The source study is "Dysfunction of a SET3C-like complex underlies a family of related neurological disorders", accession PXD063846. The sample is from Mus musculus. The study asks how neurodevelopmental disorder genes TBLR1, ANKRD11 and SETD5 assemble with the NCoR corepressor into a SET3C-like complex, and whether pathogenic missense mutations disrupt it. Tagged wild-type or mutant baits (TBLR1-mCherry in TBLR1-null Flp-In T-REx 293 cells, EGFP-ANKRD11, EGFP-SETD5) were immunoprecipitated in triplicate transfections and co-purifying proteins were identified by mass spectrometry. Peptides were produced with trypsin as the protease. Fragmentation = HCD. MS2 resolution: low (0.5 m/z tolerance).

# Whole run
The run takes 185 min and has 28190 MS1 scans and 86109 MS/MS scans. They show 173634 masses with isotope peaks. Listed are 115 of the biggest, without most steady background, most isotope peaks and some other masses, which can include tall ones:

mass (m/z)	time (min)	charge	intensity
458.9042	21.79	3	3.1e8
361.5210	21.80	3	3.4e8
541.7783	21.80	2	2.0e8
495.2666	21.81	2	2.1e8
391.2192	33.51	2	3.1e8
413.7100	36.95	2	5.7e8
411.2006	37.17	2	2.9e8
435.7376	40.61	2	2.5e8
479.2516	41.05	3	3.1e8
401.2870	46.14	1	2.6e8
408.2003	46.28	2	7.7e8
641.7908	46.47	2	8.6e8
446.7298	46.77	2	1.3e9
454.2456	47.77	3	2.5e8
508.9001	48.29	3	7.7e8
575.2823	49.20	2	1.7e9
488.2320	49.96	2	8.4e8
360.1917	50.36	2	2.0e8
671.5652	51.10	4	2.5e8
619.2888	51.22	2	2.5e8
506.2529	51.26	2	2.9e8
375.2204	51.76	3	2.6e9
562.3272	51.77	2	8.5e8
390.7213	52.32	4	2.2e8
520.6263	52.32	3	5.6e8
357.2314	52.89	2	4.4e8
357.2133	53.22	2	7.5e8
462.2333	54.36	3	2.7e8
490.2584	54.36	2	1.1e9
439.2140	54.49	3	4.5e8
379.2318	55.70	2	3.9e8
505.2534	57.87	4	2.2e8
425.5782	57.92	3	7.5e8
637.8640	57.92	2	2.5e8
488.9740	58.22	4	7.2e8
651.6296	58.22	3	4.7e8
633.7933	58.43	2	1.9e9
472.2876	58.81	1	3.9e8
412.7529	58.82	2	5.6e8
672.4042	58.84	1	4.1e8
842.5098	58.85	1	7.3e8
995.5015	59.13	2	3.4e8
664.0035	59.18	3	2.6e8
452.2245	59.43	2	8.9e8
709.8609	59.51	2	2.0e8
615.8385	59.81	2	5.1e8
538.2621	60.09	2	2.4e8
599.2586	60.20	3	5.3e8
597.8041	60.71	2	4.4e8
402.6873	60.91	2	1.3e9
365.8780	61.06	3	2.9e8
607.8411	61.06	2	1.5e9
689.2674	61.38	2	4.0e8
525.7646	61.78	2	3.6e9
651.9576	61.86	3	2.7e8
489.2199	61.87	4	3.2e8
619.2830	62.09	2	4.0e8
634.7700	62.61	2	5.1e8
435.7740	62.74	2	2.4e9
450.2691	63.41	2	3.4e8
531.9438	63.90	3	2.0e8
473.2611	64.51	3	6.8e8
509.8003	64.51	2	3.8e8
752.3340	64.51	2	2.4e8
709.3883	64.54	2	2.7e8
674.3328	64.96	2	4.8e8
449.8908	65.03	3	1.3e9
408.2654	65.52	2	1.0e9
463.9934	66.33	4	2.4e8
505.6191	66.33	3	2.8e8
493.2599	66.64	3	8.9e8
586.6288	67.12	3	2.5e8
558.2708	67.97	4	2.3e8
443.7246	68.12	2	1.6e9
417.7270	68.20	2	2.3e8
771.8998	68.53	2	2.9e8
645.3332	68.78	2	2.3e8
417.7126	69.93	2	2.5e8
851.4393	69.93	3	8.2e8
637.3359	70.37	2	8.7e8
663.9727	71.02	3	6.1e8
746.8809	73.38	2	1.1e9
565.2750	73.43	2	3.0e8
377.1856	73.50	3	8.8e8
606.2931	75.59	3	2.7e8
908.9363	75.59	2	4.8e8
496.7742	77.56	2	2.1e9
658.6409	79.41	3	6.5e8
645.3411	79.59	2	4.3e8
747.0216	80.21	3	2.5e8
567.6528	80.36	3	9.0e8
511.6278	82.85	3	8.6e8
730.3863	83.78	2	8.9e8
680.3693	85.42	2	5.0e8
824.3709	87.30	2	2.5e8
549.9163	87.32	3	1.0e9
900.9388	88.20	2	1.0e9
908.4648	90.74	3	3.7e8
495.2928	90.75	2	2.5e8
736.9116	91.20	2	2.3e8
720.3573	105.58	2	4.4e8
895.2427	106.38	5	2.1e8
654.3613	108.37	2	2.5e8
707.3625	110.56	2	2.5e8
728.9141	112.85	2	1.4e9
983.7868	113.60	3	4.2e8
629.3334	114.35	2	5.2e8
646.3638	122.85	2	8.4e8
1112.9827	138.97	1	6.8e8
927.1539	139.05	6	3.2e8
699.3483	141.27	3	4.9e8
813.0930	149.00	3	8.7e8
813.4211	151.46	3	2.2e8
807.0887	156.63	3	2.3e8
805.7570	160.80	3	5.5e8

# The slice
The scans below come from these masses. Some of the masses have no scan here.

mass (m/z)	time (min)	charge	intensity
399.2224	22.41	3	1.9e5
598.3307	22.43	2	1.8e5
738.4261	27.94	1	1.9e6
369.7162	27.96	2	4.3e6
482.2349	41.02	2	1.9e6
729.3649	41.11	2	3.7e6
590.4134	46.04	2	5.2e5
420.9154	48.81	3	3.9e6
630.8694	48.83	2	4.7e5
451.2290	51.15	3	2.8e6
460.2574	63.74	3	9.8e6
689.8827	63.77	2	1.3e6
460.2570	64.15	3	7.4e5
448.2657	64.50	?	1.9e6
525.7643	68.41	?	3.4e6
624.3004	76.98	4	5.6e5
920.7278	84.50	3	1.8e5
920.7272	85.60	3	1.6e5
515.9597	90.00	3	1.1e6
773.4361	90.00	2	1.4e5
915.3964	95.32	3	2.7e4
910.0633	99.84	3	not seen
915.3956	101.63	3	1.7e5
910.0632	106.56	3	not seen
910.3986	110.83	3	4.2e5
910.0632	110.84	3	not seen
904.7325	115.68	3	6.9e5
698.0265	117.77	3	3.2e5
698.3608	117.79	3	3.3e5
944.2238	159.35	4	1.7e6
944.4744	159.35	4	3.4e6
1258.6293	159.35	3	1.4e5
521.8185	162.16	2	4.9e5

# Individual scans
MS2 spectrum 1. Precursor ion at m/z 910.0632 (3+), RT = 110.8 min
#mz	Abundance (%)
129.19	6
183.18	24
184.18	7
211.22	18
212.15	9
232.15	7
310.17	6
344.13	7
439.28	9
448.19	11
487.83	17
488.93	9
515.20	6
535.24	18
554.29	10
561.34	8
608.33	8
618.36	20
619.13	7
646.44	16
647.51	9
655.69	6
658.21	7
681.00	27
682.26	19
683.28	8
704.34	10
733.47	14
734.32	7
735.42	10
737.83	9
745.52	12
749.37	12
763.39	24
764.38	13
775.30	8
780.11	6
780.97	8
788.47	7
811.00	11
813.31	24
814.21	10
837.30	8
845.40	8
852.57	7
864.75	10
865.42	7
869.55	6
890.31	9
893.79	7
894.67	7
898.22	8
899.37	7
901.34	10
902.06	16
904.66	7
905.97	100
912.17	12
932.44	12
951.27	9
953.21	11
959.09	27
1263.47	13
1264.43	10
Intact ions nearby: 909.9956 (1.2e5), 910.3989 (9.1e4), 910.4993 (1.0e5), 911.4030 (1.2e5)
Possible identities:
1) RGTSLMEDDEEPIVEDVMM(ox)SSEGR - 90%
2) RGTSLMEDDEEPIVEDVM(ox)MSSEGR - 5%
Positional isomers that this scan does not fully resolve.
Fragment ions (top candidate): [(129.19, "a1"), (232.15, "y2"), (344.13, "y3-NH3"), (448.19, "y4"), (515.20, "b5"), (535.24, "y5"), (618.36, "a6"), (646.44, "b6"), (647.51, "b6+i"), (681.00, "b12(2+)"), (682.26, "y6"), (683.28, "y6+i"), (733.47, "y13(2+)"), (737.83, "b13(2+)"), (775.30, "b7"), (813.31, "y7"), (814.21, "y7+i"), (890.31, "b8"), (1263.47, "b11"), (1264.43, "b11+i")]

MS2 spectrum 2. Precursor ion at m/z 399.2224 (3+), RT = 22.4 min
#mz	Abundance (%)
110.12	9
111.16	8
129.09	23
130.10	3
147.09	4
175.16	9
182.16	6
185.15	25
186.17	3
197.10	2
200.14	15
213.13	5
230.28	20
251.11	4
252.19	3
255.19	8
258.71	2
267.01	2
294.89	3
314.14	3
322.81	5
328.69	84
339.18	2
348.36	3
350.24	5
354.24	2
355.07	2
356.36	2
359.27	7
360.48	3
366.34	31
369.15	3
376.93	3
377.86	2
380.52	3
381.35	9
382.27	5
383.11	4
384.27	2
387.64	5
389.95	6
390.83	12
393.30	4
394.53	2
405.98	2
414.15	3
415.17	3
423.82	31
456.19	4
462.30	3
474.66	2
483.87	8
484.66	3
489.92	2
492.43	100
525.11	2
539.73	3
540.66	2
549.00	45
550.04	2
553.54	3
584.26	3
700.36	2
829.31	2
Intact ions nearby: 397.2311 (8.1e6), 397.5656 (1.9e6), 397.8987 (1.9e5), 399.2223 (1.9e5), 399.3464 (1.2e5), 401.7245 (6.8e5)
Possible identities:
1) VLHEEEKRR - 99%
Fragment ions: [(110.12, "imm H"), (175.16, "y1"), (185.15, "a2"), (213.13, "b2"), (230.28, "y3(2+)"), (294.89, "y4(2+)"), (328.69, "y7(3+)"), (350.24, "b3"), (359.27, "y5(2+)"), (366.34, "y8(3+)"), (423.82, "y6(2+)"), (492.43, "y7(2+)"), (549.00, "y8(2+)")]

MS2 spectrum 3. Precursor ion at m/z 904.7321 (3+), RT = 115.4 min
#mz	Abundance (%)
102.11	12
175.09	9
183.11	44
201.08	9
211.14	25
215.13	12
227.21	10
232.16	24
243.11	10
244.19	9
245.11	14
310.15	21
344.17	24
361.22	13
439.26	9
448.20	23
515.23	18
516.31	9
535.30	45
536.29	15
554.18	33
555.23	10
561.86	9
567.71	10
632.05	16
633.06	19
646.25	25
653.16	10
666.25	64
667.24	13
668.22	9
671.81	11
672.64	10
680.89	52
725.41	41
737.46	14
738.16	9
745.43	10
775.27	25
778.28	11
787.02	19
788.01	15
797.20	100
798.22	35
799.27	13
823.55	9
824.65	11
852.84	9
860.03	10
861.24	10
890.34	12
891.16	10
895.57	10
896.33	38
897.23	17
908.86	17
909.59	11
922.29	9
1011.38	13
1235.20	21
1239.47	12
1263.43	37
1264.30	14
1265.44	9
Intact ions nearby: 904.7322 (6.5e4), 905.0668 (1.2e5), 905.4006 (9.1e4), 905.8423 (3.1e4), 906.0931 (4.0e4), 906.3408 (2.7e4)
Compared with scan 1, the neutral mass is about 15.99 Da lighter. The peaks in common include that scan's b7, b8, b11, b12(2+), b13(2+), y2, y4 and y5. Moved by the same mass, divided by the ion's charge: that scan's y6 to 666.25, y7 to 797.20, y13(2+) to 725.41.
Possible identities:
1) RGTSLMEDDEEPIVEDVMMSSEGR - 99%
Fragment ions: [(175.09, "y1"), (232.16, "y2"), (361.22, "y3"), (448.20, "y4"), (515.23, "b5"), (535.30, "y5"), (536.29, "y5+i"), (567.71, "b10(2+)"), (646.25, "b6"), (666.25, "y6"), (667.24, "y6+i"), (671.81, "b12-H2O(2+)"), (680.89, "b12(2+)"), (725.41, "y13(2+)"), (737.46, "b13(2+)"), (775.27, "b7"), (787.02, "b14(2+)"), (797.20, "y7"), (798.22, "y7+i"), (890.34, "b8"), (896.33, "y8"), (897.23, "y8+i"), (908.86, "b16(2+)"), (1011.38, "y9"), (1239.47, "y11"), (1263.43, "b11"), (1264.30, "b11+i")]

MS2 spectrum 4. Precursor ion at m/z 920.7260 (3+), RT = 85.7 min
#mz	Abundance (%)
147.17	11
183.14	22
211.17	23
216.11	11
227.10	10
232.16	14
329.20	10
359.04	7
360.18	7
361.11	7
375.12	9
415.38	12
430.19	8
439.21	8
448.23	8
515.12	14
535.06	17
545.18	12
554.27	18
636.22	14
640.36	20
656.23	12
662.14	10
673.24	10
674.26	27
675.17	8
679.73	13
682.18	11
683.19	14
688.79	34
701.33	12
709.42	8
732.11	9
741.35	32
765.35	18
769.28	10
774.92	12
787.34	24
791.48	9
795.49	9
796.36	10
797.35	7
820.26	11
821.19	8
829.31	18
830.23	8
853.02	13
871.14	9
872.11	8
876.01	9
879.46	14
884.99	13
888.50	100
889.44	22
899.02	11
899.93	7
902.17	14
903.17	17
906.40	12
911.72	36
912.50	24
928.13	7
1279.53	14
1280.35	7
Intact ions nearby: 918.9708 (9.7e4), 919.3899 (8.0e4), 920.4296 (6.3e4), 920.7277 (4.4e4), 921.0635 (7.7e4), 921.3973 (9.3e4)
Relative to scan 3, this peptide measures about 47.98 Da heavier. Recurring here: that scan's y2, y3 and y4.
Possible identities:
1) RGTSLM(ox)EDDEEPIVEDVMM(diox)SSEGR - 50%
2) RGTSLM(ox)EDDEEPIVEDVM(diox)MSSEGR - 40%
Positional isomers that this scan does not fully resolve.
Fragment ions (top candidate): [(232.16, "y2"), (361.11, "y3"), (415.38, "y7(2+)"), (430.19, "y4-H2O"), (448.23, "y4"), (636.22, "y11(2+)"), (640.36, "b11(2+)"), (679.73, "b12-H2O(2+)"), (688.79, "b12(2+)"), (741.35, "y13(2+)"), (791.48, "b7"), (829.31, "y7"), (830.23, "y7+i"), (888.50, "b8-H2O"), (889.44, "b8-H2O+i"), (906.40, "b8"), (928.13, "y16(2+)"), (1279.53, "b11"), (1280.35, "b11+i")]

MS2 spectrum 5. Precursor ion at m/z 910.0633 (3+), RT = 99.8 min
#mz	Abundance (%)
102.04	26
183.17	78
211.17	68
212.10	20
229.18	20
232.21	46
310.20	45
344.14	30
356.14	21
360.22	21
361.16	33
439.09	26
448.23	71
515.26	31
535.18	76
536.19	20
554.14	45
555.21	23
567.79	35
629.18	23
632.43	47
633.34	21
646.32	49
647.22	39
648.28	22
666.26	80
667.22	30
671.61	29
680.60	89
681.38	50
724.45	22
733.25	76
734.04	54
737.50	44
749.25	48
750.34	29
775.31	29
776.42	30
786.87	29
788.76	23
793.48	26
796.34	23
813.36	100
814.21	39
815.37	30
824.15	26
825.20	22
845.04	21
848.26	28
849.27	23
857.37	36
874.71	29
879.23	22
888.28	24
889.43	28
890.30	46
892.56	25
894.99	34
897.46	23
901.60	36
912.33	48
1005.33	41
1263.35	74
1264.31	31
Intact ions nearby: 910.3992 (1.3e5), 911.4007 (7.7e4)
The same precursor as scan 1, but 11 min earlier. A modification may sit on another residue here, which would move the fragments between the two sites. The peaks in common include scan 1's b11, b12(2+), b13(2+), y2, y4, y5, y7 and y13(2+).
Possible identities:
1) RGTSLMEDDEEPIVEDVM(ox)MSSEGR - 95%
Fragment ions: [(232.21, "y2"), (361.16, "y3"), (448.23, "y4"), (515.26, "b5"), (535.18, "y5"), (536.19, "y5+i"), (567.79, "b10(2+)"), (629.18, "b6-NH3"), (632.43, "b11(2+)"), (646.32, "b6"), (666.26, "y6"), (667.22, "y6+i"), (680.60, "b12(2+)"), (724.45, "y13-H2O(2+)"), (733.25, "y13(2+)"), (737.50, "b13(2+)"), (775.31, "b7"), (786.87, "b14(2+)"), (796.34, "y7-NH3"), (813.36, "y7"), (814.21, "y7+i"), (890.30, "b8"), (912.33, "y8"), (1005.33, "b9"), (1263.35, "b11"), (1264.31, "b11+i")]

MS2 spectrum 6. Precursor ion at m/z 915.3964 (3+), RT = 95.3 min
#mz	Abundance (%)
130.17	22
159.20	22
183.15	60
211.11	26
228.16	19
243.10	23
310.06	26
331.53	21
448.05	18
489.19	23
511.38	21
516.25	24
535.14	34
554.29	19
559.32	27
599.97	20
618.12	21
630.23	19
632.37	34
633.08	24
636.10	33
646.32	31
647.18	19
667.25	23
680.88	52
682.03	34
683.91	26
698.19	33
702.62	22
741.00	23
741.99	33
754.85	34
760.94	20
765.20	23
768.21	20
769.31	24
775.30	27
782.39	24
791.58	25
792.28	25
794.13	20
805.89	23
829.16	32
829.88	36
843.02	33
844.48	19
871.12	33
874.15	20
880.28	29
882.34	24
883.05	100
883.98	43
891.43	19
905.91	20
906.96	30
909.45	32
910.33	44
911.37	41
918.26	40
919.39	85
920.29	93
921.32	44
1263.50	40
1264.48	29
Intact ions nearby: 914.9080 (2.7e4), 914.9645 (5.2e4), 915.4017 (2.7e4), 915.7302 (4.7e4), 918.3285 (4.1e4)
Possible identities:
1) RGTSLMEDDEEPIVEDVMM(diox)SSEGR - 35%
2) RGTSLMEDDEEPIVEDVM(diox)MSSEGR - 5%
Positional isomers that this scan does not fully resolve.
Fragment ions (top candidate): [(448.05, "y4"), (535.14, "y5"), (632.37, "b11(2+)"), (646.32, "b6"), (680.88, "b12(2+)"), (683.91, "y12-H2O(2+)"), (698.19, "y6"), (775.30, "b7"), (805.89, "y14(2+)"), (829.16, "y7"), (1263.50, "b11"), (1264.48, "b11+i")]

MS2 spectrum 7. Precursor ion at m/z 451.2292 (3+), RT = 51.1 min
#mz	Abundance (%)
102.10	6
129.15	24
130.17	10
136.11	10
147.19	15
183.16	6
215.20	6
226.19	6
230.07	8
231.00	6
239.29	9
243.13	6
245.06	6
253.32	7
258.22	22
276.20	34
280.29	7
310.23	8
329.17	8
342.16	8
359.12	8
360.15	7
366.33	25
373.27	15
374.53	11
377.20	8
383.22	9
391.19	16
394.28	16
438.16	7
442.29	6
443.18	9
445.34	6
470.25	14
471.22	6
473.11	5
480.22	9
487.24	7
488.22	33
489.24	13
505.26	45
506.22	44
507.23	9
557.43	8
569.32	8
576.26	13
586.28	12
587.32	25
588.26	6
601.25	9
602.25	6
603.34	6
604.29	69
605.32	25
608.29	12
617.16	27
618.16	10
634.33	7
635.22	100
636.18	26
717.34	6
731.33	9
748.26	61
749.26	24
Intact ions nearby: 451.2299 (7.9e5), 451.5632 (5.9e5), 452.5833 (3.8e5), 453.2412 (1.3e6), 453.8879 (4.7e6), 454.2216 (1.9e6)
Possible identities:
1) KFTQVLEDDEK - 99%
Fragment ions: [(129.15, "y1-H2O"), (147.19, "y1"), (258.22, "b2-H2O or y2-H2O"), (276.20, "y2 or b2"), (359.12, "b6(2+) or b3-H2O"), (374.53, "y6(2+)"), (377.20, "b3"), (391.19, "y3"), (487.24, "b4-H2O"), (505.26, "b4"), (506.22, "y4"), (507.23, "y4+i"), (604.29, "b5"), (605.32, "b5+i"), (635.22, "y5"), (636.18, "y5+i"), (717.34, "b6"), (731.33, "y6-NH3"), (748.26, "y6"), (749.26, "y6+i")]

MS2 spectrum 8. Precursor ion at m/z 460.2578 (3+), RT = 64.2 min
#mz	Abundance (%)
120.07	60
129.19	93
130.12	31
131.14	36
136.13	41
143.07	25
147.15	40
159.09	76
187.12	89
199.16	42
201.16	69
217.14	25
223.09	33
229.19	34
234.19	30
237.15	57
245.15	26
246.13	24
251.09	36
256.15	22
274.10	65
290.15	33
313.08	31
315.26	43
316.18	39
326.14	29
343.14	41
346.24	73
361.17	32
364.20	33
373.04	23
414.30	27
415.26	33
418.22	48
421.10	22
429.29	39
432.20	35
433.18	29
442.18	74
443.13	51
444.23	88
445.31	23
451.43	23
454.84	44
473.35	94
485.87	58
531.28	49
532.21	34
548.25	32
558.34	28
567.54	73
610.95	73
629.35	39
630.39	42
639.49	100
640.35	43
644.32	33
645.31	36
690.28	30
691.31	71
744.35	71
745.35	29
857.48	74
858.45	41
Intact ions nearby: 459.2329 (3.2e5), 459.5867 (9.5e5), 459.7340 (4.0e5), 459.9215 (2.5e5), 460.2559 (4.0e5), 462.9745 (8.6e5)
Possible identities:
1) TGSYLLDGKPLSK - 99%
Fragment ions: [(131.14, "a2"), (136.13, "imm Y"), (147.15, "y1"), (159.09, "b2"), (217.14, "y2-NH3"), (234.19, "y2"), (315.26, "y6(2+)"), (429.29, "y8(2+)"), (444.23, "y4"), (445.31, "y4+i"), (485.87, "y9(2+)"), (558.34, "y10-H2O(2+)"), (567.54, "y10(2+)"), (610.95, "y11(2+)"), (629.35, "y6"), (639.49, "y12(2+)"), (744.35, "y7"), (745.35, "y7+i"), (857.48, "y8"), (858.45, "y8+i")]

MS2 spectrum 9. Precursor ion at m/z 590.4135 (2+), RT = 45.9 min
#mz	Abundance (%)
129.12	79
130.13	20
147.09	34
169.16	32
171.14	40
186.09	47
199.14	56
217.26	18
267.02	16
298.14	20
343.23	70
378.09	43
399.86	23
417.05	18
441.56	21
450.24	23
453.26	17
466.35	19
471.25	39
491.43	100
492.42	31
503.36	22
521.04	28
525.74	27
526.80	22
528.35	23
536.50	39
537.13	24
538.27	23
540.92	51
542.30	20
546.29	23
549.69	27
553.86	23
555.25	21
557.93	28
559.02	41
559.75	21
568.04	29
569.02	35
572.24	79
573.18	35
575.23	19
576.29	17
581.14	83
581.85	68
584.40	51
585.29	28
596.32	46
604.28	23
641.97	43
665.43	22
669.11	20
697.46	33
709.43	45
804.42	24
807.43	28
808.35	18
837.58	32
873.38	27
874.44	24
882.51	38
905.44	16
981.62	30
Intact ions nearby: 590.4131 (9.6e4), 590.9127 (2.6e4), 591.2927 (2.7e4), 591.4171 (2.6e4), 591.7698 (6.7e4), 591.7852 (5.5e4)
Possible identities:
1) VVVK(cam)ILKPVK - 75%
Fragment ions: [(129.12, "y1-H2O"), (147.09, "y1"), (171.14, "a2"), (199.14, "b2"), (298.14, "b3"), (343.23, "y3"), (453.26, "y4-H2O"), (466.35, "b4-NH3"), (471.25, "y4"), (491.43, "y8(2+)"), (540.92, "y9(2+)"), (581.14, "precursor-H2O(2+)"), (584.40, "y5"), (596.32, "b5"), (697.46, "y6"), (709.43, "b6"), (837.58, "b7"), (882.51, "y7"), (981.62, "y8")]

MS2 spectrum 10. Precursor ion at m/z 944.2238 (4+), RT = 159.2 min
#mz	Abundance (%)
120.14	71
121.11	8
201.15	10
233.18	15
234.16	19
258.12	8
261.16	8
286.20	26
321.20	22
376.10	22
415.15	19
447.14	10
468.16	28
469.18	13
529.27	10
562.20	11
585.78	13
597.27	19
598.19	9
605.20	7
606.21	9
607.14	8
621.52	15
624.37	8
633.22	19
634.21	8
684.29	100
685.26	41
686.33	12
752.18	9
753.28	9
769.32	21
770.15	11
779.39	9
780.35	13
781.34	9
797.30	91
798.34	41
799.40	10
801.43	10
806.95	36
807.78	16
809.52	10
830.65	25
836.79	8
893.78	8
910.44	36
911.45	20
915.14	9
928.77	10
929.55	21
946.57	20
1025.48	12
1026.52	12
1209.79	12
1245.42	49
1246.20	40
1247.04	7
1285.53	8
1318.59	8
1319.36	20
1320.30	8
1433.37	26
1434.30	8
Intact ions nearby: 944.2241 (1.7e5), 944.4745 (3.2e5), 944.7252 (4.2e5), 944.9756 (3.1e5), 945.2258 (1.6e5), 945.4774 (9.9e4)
Possible identities:
1) DGIEFAFKEPNPQGESHPPLNLAFLDILSEFSSK - 99%
Fragment ions: [(120.14, "imm F"), (234.16, "y2"), (258.12, "a3"), (286.20, "b3"), (321.20, "y3"), (415.15, "b4"), (468.16, "y4"), (562.20, "b5"), (597.27, "y5"), (598.19, "y5+i"), (605.20, "a6"), (633.22, "b6"), (634.21, "b6+i"), (684.29, "y6"), (685.26, "y6+i"), (769.32, "b21(3+)"), (779.39, "y7-H2O"), (780.35, "b7"), (797.30, "y7"), (798.34, "y7+i"), (806.95, "b22(3+)"), (830.65, "b15(2+) or b23(3+)"), (910.44, "y8"), (911.45, "y8+i"), (1025.48, "y9"), (1209.79, "b22(2+)"), (1245.42, "b23(2+)"), (1285.53, "y11"), (1318.59, "b24(2+)")]

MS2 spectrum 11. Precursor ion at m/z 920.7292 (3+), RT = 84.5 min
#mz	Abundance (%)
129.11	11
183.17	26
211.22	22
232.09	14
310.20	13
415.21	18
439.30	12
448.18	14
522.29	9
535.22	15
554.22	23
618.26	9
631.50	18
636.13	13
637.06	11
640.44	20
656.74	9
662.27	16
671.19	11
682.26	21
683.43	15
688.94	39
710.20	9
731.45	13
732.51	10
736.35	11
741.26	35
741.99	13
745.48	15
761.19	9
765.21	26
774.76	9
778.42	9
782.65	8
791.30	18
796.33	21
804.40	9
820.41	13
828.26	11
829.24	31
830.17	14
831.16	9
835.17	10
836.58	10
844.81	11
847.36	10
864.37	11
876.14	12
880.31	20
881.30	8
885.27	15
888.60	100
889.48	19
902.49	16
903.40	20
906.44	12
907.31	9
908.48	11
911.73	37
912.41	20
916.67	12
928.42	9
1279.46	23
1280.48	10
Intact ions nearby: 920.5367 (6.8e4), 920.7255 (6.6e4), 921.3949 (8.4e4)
Relative to scan 5, the neutral mass is about 32.00 Da heavier. The peaks in common include scan 5's y2, y4 and y5.
Possible identities:
1) RGTSLM(ox)EDDEEPIVEDVMM(diox)SSEGR - 55%
2) RGTSLM(ox)EDDEEPIVEDVM(diox)MSSEGR - 35%
Positional isomers that this scan does not fully resolve.
Fragment ions (top candidate): [(129.11, "a1"), (232.09, "y2"), (415.21, "y7(2+)"), (448.18, "y4"), (522.29, "y9(2+)"), (535.22, "y5"), (640.44, "b11(2+)"), (662.27, "b6"), (688.94, "b12(2+)"), (736.35, "b13-H2O(2+)"), (741.26, "y13(2+)"), (745.48, "b13(2+)"), (791.30, "b7"), (829.24, "y7"), (830.17, "y7+i"), (906.44, "b8"), (928.42, "y8"), (1279.46, "b11"), (1280.48, "b11+i")]

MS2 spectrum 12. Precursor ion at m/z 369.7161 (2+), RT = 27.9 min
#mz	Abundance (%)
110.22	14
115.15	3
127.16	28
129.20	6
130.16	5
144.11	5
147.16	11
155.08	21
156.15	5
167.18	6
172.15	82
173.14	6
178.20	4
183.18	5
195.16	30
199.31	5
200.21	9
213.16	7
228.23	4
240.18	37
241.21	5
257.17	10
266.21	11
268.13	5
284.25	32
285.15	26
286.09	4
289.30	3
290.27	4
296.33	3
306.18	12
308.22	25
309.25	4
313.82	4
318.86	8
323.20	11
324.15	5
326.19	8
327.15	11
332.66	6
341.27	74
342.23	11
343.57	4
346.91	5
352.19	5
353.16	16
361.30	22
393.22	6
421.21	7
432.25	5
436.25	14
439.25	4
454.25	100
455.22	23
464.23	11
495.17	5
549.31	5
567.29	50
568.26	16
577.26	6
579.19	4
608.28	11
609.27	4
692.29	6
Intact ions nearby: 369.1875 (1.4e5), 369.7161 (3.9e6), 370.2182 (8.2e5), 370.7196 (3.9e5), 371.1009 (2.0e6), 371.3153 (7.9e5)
Possible identities:
1) GNILGHK - 99%
Fragment ions: [(110.22, "imm H"), (129.20, "y1-H2O"), (144.11, "a2"), (147.16, "y1"), (155.08, "b2-NH3"), (172.15, "b2"), (257.17, "a3"), (266.21, "y2-H2O"), (268.13, "b3-NH3"), (284.25, "y2"), (323.20, "y3-H2O"), (341.27, "y3"), (454.25, "y4"), (567.29, "y5"), (568.26, "y5+i")]

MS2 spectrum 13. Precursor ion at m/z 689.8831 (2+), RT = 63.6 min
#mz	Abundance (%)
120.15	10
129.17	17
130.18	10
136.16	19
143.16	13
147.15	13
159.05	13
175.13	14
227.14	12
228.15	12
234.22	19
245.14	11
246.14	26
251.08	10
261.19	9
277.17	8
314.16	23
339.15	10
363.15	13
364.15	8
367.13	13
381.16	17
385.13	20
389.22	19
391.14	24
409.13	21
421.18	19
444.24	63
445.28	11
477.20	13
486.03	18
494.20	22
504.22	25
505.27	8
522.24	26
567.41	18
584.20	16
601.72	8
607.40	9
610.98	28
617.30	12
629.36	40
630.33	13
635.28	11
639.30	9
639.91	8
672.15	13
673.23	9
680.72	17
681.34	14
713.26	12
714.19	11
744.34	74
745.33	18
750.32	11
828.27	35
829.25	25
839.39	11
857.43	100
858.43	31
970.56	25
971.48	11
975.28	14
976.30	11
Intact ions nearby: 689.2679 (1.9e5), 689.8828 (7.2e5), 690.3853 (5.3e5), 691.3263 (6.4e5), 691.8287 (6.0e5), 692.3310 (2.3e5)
Same neutral mass as scan 8, in a different charge state. Shared peaks include that scan's y2, y4, y6, y7, y8, y10(2+), y11(2+) and y12(2+).
Possible identities:
1) TGSYLLDGKPLSK - 99%
Fragment ions: [(136.16, "imm Y"), (147.15, "y1"), (159.05, "b2"), (228.15, "b3-H2O"), (234.22, "y2"), (246.14, "b3"), (381.16, "a4"), (391.14, "b4-H2O"), (409.13, "b4"), (444.24, "y4"), (445.28, "y4+i"), (494.20, "a5"), (504.22, "b5-H2O"), (505.27, "b5-H2O+i"), (522.24, "b5"), (567.41, "y10(2+)"), (610.98, "y11(2+)"), (617.30, "b6-H2O"), (629.36, "y6"), (630.33, "y6+i"), (635.28, "b6"), (639.30, "y12(2+)"), (744.34, "y7"), (745.33, "y7+i"), (750.32, "b7"), (857.43, "y8"), (858.43, "y8+i"), (970.56, "y9"), (971.48, "y9+i")]

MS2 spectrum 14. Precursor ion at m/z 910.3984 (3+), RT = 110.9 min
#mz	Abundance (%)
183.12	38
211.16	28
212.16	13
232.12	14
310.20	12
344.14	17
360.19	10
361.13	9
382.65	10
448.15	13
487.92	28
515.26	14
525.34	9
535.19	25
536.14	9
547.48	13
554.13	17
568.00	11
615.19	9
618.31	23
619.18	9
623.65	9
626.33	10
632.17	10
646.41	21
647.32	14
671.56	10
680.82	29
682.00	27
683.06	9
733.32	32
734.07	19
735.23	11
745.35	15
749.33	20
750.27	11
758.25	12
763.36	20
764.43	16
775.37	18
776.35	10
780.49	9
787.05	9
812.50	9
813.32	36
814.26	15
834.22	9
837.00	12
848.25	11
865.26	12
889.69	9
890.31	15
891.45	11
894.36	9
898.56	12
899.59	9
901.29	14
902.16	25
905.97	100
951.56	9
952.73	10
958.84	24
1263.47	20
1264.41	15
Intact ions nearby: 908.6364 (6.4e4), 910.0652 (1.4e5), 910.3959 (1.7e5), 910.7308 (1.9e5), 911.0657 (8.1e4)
Possible identities:
1) RGTSLMEDDEEPIVEDVMM(ox)SSEGR via the M+1 peak - 85%
2) RGTSLMEDDEEPIVEDVM(ox)MSSEGR via the M+1 peak - 15%
Positional isomers that this scan does not fully resolve.
Fragment ions (top candidate): [(232.12, "y2"), (344.14, "y3-NH3"), (361.13, "y3"), (448.15, "y4"), (515.26, "b5"), (535.19, "y5"), (536.14, "y5+i"), (618.31, "a6"), (646.41, "b6"), (680.82, "b12(2+)"), (733.32, "y13(2+)"), (775.37, "b7"), (776.35, "b7+i"), (787.05, "b14(2+)"), (813.32, "y7"), (814.26, "y7+i"), (890.31, "b8"), (891.45, "b8+i"), (894.36, "y8-H2O"), (958.84, "b17(2+)"), (1263.47, "b11"), (1264.41, "b11+i")]

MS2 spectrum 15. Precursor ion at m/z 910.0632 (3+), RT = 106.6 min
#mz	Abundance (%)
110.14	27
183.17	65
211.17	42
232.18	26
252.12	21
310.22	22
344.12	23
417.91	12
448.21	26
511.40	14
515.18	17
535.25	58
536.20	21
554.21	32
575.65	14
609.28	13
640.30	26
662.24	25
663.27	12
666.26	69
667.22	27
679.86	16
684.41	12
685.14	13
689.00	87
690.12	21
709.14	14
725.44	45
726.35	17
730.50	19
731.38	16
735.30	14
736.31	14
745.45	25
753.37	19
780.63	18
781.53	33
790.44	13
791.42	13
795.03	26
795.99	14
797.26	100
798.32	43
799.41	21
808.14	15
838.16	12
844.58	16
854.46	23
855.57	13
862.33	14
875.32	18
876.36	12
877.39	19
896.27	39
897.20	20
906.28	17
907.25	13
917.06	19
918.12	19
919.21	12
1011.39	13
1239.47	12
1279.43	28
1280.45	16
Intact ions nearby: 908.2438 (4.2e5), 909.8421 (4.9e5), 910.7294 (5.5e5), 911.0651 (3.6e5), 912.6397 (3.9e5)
Same precursor as scan 1, but 4 min earlier. A modification may sit on another residue here, which would move the fragments between the two sites. The peaks in common include scan 1's b5, y2, y4 and y5.
Possible identities:
1) RGTSLM(ox)EDDEEPIVEDVMMSSEGR - 99%
Fragment ions: [(232.18, "y2"), (344.12, "y3-NH3"), (448.21, "y4"), (511.40, "b9(2+)"), (515.18, "b5"), (535.25, "y5"), (536.20, "y5+i"), (575.65, "b10(2+)"), (640.30, "b11(2+)"), (662.24, "b6"), (663.27, "b6+i"), (666.26, "y6"), (667.22, "y6+i"), (679.86, "b12-H2O(2+)"), (689.00, "b12(2+)"), (725.44, "y13(2+)"), (745.45, "b13(2+)"), (795.03, "b14(2+)"), (797.26, "y7"), (798.32, "y7+i"), (854.46, "y15(2+)"), (896.27, "y8"), (897.20, "y8+i"), (906.28, "b8"), (917.06, "b16(2+)"), (1011.39, "y9"), (1239.47, "y11"), (1279.43, "b11"), (1280.45, "b11+i")]

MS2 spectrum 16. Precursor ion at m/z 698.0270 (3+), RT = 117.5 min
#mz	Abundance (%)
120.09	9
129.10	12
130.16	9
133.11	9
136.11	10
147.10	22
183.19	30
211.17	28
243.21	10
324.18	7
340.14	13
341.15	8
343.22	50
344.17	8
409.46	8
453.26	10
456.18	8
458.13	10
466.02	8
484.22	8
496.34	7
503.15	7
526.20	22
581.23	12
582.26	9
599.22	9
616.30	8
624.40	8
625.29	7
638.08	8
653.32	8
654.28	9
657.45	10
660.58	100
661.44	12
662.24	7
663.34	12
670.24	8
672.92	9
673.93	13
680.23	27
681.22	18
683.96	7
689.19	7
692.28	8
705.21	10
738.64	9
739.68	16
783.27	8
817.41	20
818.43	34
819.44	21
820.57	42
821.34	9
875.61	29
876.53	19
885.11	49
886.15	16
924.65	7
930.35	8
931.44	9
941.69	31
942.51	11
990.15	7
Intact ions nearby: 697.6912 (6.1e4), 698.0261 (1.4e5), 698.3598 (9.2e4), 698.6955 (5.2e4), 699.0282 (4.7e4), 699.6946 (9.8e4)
Possible identities:
1) LPLEYMAIC(cam)ALC(cam)AKDPVK - 99%
Fragment ions: [(129.10, "y1-H2O"), (136.11, "imm Y"), (147.10, "y1"), (183.19, "a2"), (211.17, "b2"), (324.18, "b3"), (343.22, "y3"), (453.26, "b4"), (458.13, "y4"), (581.23, "y10(2+)"), (616.30, "b5"), (657.45, "y6"), (660.58, "y17(3+)"), (692.28, "precursor-H2O(3+)"), (817.41, "y7"), (818.43, "b7"), (819.44, "b7+i"), (820.57, "y14(2+)"), (875.61, "b15(2+)"), (885.11, "y15(2+)"), (930.35, "y8"), (931.44, "b8"), (941.69, "y16(2+)"), (990.15, "y17(2+)")]

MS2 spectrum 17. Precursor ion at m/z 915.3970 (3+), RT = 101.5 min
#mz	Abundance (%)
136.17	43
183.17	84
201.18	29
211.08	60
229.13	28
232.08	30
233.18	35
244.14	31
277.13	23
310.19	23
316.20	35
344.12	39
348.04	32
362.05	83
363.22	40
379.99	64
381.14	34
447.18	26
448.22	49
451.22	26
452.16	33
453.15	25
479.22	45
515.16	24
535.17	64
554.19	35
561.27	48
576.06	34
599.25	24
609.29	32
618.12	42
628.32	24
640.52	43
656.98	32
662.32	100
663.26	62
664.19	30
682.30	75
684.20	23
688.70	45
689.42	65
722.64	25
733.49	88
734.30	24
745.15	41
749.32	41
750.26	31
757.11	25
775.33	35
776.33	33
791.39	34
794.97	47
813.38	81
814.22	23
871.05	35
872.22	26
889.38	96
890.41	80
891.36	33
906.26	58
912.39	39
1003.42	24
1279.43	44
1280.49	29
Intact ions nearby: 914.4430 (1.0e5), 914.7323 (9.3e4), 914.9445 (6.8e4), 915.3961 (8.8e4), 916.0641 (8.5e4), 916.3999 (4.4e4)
Relative to scan 5, the neutral mass is about 16.00 Da heavier. Shared peaks include that scan's b5, y2, y4, y5, y7, y8 and y13(2+). Moved by the same mass, divided by the ion's charge: scan 5's b6 to 662.32, b7 to 791.39, b8 to 906.26, b10(2+) to 576.06, b11 to 1279.43.
Possible identities:
1) RGTSLM(ox)EDDEEPIVEDVMM(ox)SSEGR - 95%
Fragment ions: [(232.08, "y2"), (448.22, "y4"), (515.16, "b5"), (535.17, "y5"), (576.06, "b10(2+)"), (628.32, "y11(2+)"), (640.52, "b11(2+)"), (662.32, "b6"), (682.30, "y6"), (688.70, "b12(2+)"), (733.49, "y13(2+)"), (745.15, "b13(2+)"), (791.39, "b7"), (794.97, "b14(2+)"), (813.38, "y7"), (814.22, "y7+i"), (906.26, "b8"), (912.39, "y8"), (1003.42, "b9-H2O"), (1279.43, "b11"), (1280.49, "b11+i")]

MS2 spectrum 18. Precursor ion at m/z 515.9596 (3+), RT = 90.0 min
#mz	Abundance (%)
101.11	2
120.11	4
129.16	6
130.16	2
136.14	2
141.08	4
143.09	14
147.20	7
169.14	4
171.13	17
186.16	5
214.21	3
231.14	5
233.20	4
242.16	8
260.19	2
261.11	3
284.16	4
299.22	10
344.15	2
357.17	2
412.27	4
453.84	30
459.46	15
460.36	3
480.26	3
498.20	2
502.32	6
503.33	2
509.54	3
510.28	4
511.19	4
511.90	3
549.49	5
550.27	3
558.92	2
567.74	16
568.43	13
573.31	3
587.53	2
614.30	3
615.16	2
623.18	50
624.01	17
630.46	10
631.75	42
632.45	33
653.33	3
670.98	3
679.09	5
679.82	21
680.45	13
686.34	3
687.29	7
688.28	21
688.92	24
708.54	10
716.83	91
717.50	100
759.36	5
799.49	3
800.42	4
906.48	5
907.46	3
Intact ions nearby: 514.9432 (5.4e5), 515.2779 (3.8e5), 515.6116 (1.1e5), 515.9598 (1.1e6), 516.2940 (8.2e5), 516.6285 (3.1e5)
Possible identities:
1) LGIQLDFEKNQLK - 99%
Fragment ions: [(120.11, "imm F"), (129.16, "y1-H2O"), (143.09, "a2"), (147.20, "y1"), (171.13, "b2"), (260.19, "y2"), (284.16, "b3"), (412.27, "b4"), (453.84, "y7(2+)"), (567.74, "y9(2+)"), (630.46, "y5"), (631.75, "y10(2+)"), (679.82, "y11-H2O(2+) or y11-NH3(2+)"), (688.28, "y11(2+)"), (716.83, "y12(2+)"), (759.36, "y6"), (906.48, "y7"), (907.46, "y7+i")]

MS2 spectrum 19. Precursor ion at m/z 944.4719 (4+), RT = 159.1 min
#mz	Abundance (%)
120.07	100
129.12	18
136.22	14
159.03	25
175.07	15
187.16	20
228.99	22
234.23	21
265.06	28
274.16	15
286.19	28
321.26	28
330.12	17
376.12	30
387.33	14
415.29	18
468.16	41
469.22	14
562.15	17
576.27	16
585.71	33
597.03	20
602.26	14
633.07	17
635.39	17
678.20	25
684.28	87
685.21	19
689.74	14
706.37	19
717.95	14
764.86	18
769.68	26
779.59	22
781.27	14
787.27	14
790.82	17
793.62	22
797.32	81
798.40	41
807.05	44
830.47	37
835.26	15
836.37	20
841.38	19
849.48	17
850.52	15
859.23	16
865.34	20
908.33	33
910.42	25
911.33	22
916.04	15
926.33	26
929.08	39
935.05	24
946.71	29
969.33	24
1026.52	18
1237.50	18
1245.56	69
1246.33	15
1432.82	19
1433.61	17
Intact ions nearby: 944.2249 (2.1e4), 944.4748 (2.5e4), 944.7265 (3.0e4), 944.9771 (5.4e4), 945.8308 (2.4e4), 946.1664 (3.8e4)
Compared with scan 10, the neutral mass is about 0.99 Da heavier. The peaks in common include that scan's b22(3+), b23(2+), y2, y3, y4, y6, y7 and y8.
Possible identities:
1) DGIEFAFKEPNPQGESHPPLN(deam)LAFLDILSEFSSK - 55%
2) DGIEFAFKEPNPQGESHPPLNLAFLDILSEFSSK via the M+1 peak - 15%
3) DGIEFAFKEPN(deam)PQGESHPPLNLAFLDILSEFSSK - 5%
Fragment ions (top candidate): [(120.07, "imm F"), (129.12, "y1-H2O"), (234.23, "y2"), (286.19, "b3"), (321.26, "y3"), (468.16, "y4"), (469.22, "y4+i"), (562.15, "b5"), (684.28, "y6"), (685.21, "y6+i"), (797.32, "y7"), (798.40, "y7+i"), (807.05, "b22(3+)"), (830.47, "b15(2+)"), (849.48, "y15(2+)"), (908.33, "b8"), (910.42, "y8"), (946.71, "y17(2+)"), (1245.56, "b23(2+)")]

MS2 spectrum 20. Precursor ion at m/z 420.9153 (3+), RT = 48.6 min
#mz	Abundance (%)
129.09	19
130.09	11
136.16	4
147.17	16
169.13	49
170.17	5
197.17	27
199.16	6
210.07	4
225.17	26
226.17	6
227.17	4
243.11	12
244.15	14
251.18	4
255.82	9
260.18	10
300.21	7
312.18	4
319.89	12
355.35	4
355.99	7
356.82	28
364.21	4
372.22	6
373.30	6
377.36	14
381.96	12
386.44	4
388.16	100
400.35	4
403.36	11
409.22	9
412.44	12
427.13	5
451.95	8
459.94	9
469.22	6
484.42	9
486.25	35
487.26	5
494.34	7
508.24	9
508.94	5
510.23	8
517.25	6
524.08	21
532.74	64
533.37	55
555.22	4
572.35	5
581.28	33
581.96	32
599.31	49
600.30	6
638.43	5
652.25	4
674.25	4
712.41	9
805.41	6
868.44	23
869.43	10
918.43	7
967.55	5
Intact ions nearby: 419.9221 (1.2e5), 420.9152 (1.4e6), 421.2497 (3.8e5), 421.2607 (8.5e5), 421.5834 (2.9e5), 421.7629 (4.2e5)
Possible identities:
1) VPPVDDKHLLK - 99%
Fragment ions: [(129.09, "y1-H2O"), (147.17, "y1"), (169.13, "a2"), (197.17, "b2"), (243.11, "y2-NH3"), (255.82, "y4(2+)"), (260.18, "y2"), (312.18, "b6(2+)"), (319.89, "y5(2+)"), (355.35, "y3-H2O"), (373.30, "y3"), (377.36, "y6(2+)"), (388.16, "y10(3+)"), (484.42, "y8(2+)"), (508.24, "b5"), (510.23, "y4"), (532.74, "y9(2+)"), (581.28, "y10(2+)"), (638.43, "y5"), (868.44, "y7"), (869.43, "y7+i"), (967.55, "y8")]

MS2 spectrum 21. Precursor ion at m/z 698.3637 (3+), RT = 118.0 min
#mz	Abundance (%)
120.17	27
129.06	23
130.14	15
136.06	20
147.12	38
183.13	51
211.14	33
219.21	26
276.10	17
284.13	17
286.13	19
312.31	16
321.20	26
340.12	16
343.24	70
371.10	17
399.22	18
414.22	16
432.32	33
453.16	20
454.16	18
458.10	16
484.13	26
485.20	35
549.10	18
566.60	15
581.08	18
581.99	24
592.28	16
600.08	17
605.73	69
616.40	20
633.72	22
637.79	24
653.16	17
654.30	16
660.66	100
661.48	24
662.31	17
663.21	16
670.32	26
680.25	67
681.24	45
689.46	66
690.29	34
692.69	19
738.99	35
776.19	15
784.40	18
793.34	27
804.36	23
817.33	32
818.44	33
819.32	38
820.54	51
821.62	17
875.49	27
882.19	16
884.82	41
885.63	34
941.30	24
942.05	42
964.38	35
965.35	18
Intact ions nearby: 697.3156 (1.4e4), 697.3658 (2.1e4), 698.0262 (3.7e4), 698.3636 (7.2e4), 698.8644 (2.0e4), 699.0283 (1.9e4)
Possible identities:
1) LPLEYMAIC(cam)ALC(cam)AKDPVK via the M+1 peak - 99%
Fragment ions: [(129.06, "y1-H2O"), (136.06, "imm Y"), (147.12, "y1"), (183.13, "a2"), (211.14, "b2"), (343.24, "y3"), (453.16, "b4"), (581.99, "b10(2+)"), (616.40, "b5"), (637.79, "y11(2+)"), (660.66, "y17(3+)"), (738.99, "y13(2+)"), (817.33, "y7"), (818.44, "b7"), (820.54, "y14(2+)"), (875.49, "b15(2+)"), (884.82, "y15(2+)")]

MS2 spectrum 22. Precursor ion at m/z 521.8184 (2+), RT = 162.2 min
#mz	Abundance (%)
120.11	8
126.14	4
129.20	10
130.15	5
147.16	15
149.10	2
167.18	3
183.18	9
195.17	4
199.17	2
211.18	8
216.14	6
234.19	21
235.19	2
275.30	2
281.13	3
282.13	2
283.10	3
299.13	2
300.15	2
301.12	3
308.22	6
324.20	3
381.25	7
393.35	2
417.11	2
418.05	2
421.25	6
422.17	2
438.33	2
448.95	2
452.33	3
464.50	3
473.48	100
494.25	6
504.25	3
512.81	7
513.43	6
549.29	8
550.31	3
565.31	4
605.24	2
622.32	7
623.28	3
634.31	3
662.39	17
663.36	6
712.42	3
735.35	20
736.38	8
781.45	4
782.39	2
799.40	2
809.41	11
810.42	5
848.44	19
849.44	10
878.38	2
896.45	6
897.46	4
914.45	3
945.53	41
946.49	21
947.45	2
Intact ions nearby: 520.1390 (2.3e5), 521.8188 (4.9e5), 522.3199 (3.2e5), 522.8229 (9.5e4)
Possible identities:
1) PPLLQLFSK - 99%
Fragment ions: [(120.11, "imm F"), (129.20, "y1-H2O"), (147.16, "y1"), (167.18, "a2"), (195.17, "b2"), (216.14, "y2-H2O"), (234.19, "y2"), (308.22, "b3"), (381.25, "y3"), (421.25, "b4"), (422.17, "b4+i"), (473.48, "y8(2+)"), (494.25, "y4"), (512.81, "precursor-H2O(2+)"), (549.29, "b5"), (550.31, "b5+i"), (622.32, "y5"), (623.28, "y5+i"), (662.39, "b6"), (663.36, "b6+i"), (735.35, "y6"), (736.38, "y6+i"), (781.45, "a7"), (809.41, "b7"), (810.42, "b7+i"), (848.44, "y7"), (849.44, "y7+i"), (896.45, "b8"), (897.46, "b8+i"), (945.53, "y8"), (946.49, "y8+i")]

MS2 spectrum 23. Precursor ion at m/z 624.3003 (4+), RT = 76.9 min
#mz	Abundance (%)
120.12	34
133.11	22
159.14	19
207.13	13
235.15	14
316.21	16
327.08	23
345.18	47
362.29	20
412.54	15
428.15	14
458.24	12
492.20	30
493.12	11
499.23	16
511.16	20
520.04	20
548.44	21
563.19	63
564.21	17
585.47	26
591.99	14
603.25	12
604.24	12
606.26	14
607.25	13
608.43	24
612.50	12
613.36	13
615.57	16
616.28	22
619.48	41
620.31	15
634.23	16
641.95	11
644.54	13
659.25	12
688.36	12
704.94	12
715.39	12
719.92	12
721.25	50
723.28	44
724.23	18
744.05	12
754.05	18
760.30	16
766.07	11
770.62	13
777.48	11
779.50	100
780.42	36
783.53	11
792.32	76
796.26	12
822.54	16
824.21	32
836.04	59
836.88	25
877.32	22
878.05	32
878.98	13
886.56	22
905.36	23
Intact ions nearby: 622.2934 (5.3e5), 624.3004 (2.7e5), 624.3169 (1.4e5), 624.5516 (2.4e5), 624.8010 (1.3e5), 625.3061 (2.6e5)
Possible identities:
1) FSVVSDKNHMHFGAITC(cam)AM(ox)GIR - 99%
Fragment ions: [(120.12, "imm F"), (327.08, "y3-H2O"), (345.18, "y3"), (362.29, "y6(2+)"), (492.20, "y4"), (493.12, "y4+i"), (520.04, "b5 or b14(3+)"), (563.19, "y5"), (564.21, "y5+i"), (641.95, "b11(2+)"), (715.39, "b12(2+)"), (721.25, "y19(3+)"), (723.28, "y6"), (724.23, "y6+i"), (744.05, "b13(2+)"), (779.50, "b14(2+)"), (824.21, "y7"), (836.04, "b15(2+)"), (877.32, "b8"), (886.56, "b16(2+)")]

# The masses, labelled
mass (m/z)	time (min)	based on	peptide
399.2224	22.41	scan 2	VLHEEEKRR
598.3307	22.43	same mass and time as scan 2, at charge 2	VLHEEEKRR
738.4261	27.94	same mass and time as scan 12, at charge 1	GNILGHK
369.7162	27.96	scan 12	GNILGHK
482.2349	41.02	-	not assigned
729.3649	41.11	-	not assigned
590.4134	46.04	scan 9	VVVK(cam)ILKPVK (uncertain)
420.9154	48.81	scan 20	VPPVDDKHLLK
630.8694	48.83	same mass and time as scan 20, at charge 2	VPPVDDKHLLK
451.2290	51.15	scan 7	KFTQVLEDDEK
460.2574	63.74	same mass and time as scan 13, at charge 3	TGSYLLDGKPLSK
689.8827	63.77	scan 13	TGSYLLDGKPLSK
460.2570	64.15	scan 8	TGSYLLDGKPLSK
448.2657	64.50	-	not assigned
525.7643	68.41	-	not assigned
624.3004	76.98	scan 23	FSVVSDKNHMHFGAITC(cam)AM(ox)GIR
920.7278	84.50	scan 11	RGTSLM(ox)EDDEEPIVEDVMM(diox)SSEGR (site uncertain)
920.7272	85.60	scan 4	RGTSLM(ox)EDDEEPIVEDVMM(diox)SSEGR (site uncertain)
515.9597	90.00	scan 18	LGIQLDFEKNQLK
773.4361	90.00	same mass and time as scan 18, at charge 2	LGIQLDFEKNQLK
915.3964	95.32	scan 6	RGTSLMEDDEEPIVEDVMM(diox)SSEGR (only a guess)
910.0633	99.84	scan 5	RGTSLMEDDEEPIVEDVM(ox)MSSEGR
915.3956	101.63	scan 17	RGTSLM(ox)EDDEEPIVEDVMM(ox)SSEGR
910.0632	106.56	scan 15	RGTSLM(ox)EDDEEPIVEDVMMSSEGR
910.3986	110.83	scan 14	RGTSLMEDDEEPIVEDVMM(ox)SSEGR via the M+1 peak (site uncertain)
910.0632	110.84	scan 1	RGTSLMEDDEEPIVEDVMM(ox)SSEGR (site uncertain)
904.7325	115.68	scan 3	RGTSLMEDDEEPIVEDVMMSSEGR
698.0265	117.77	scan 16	LPLEYMAIC(cam)ALC(cam)AKDPVK
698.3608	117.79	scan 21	LPLEYMAIC(cam)ALC(cam)AKDPVK via the M+1 peak
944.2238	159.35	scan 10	DGIEFAFKEPNPQGESHPPLNLAFLDILSEFSSK
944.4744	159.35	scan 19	DGIEFAFKEPNPQGESHPPLN(deam)LAFLDILSEFSSK (uncertain)
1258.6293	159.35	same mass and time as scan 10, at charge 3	DGIEFAFKEPNPQGESHPPLNLAFLDILSEFSSK
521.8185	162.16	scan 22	PPLLQLFSK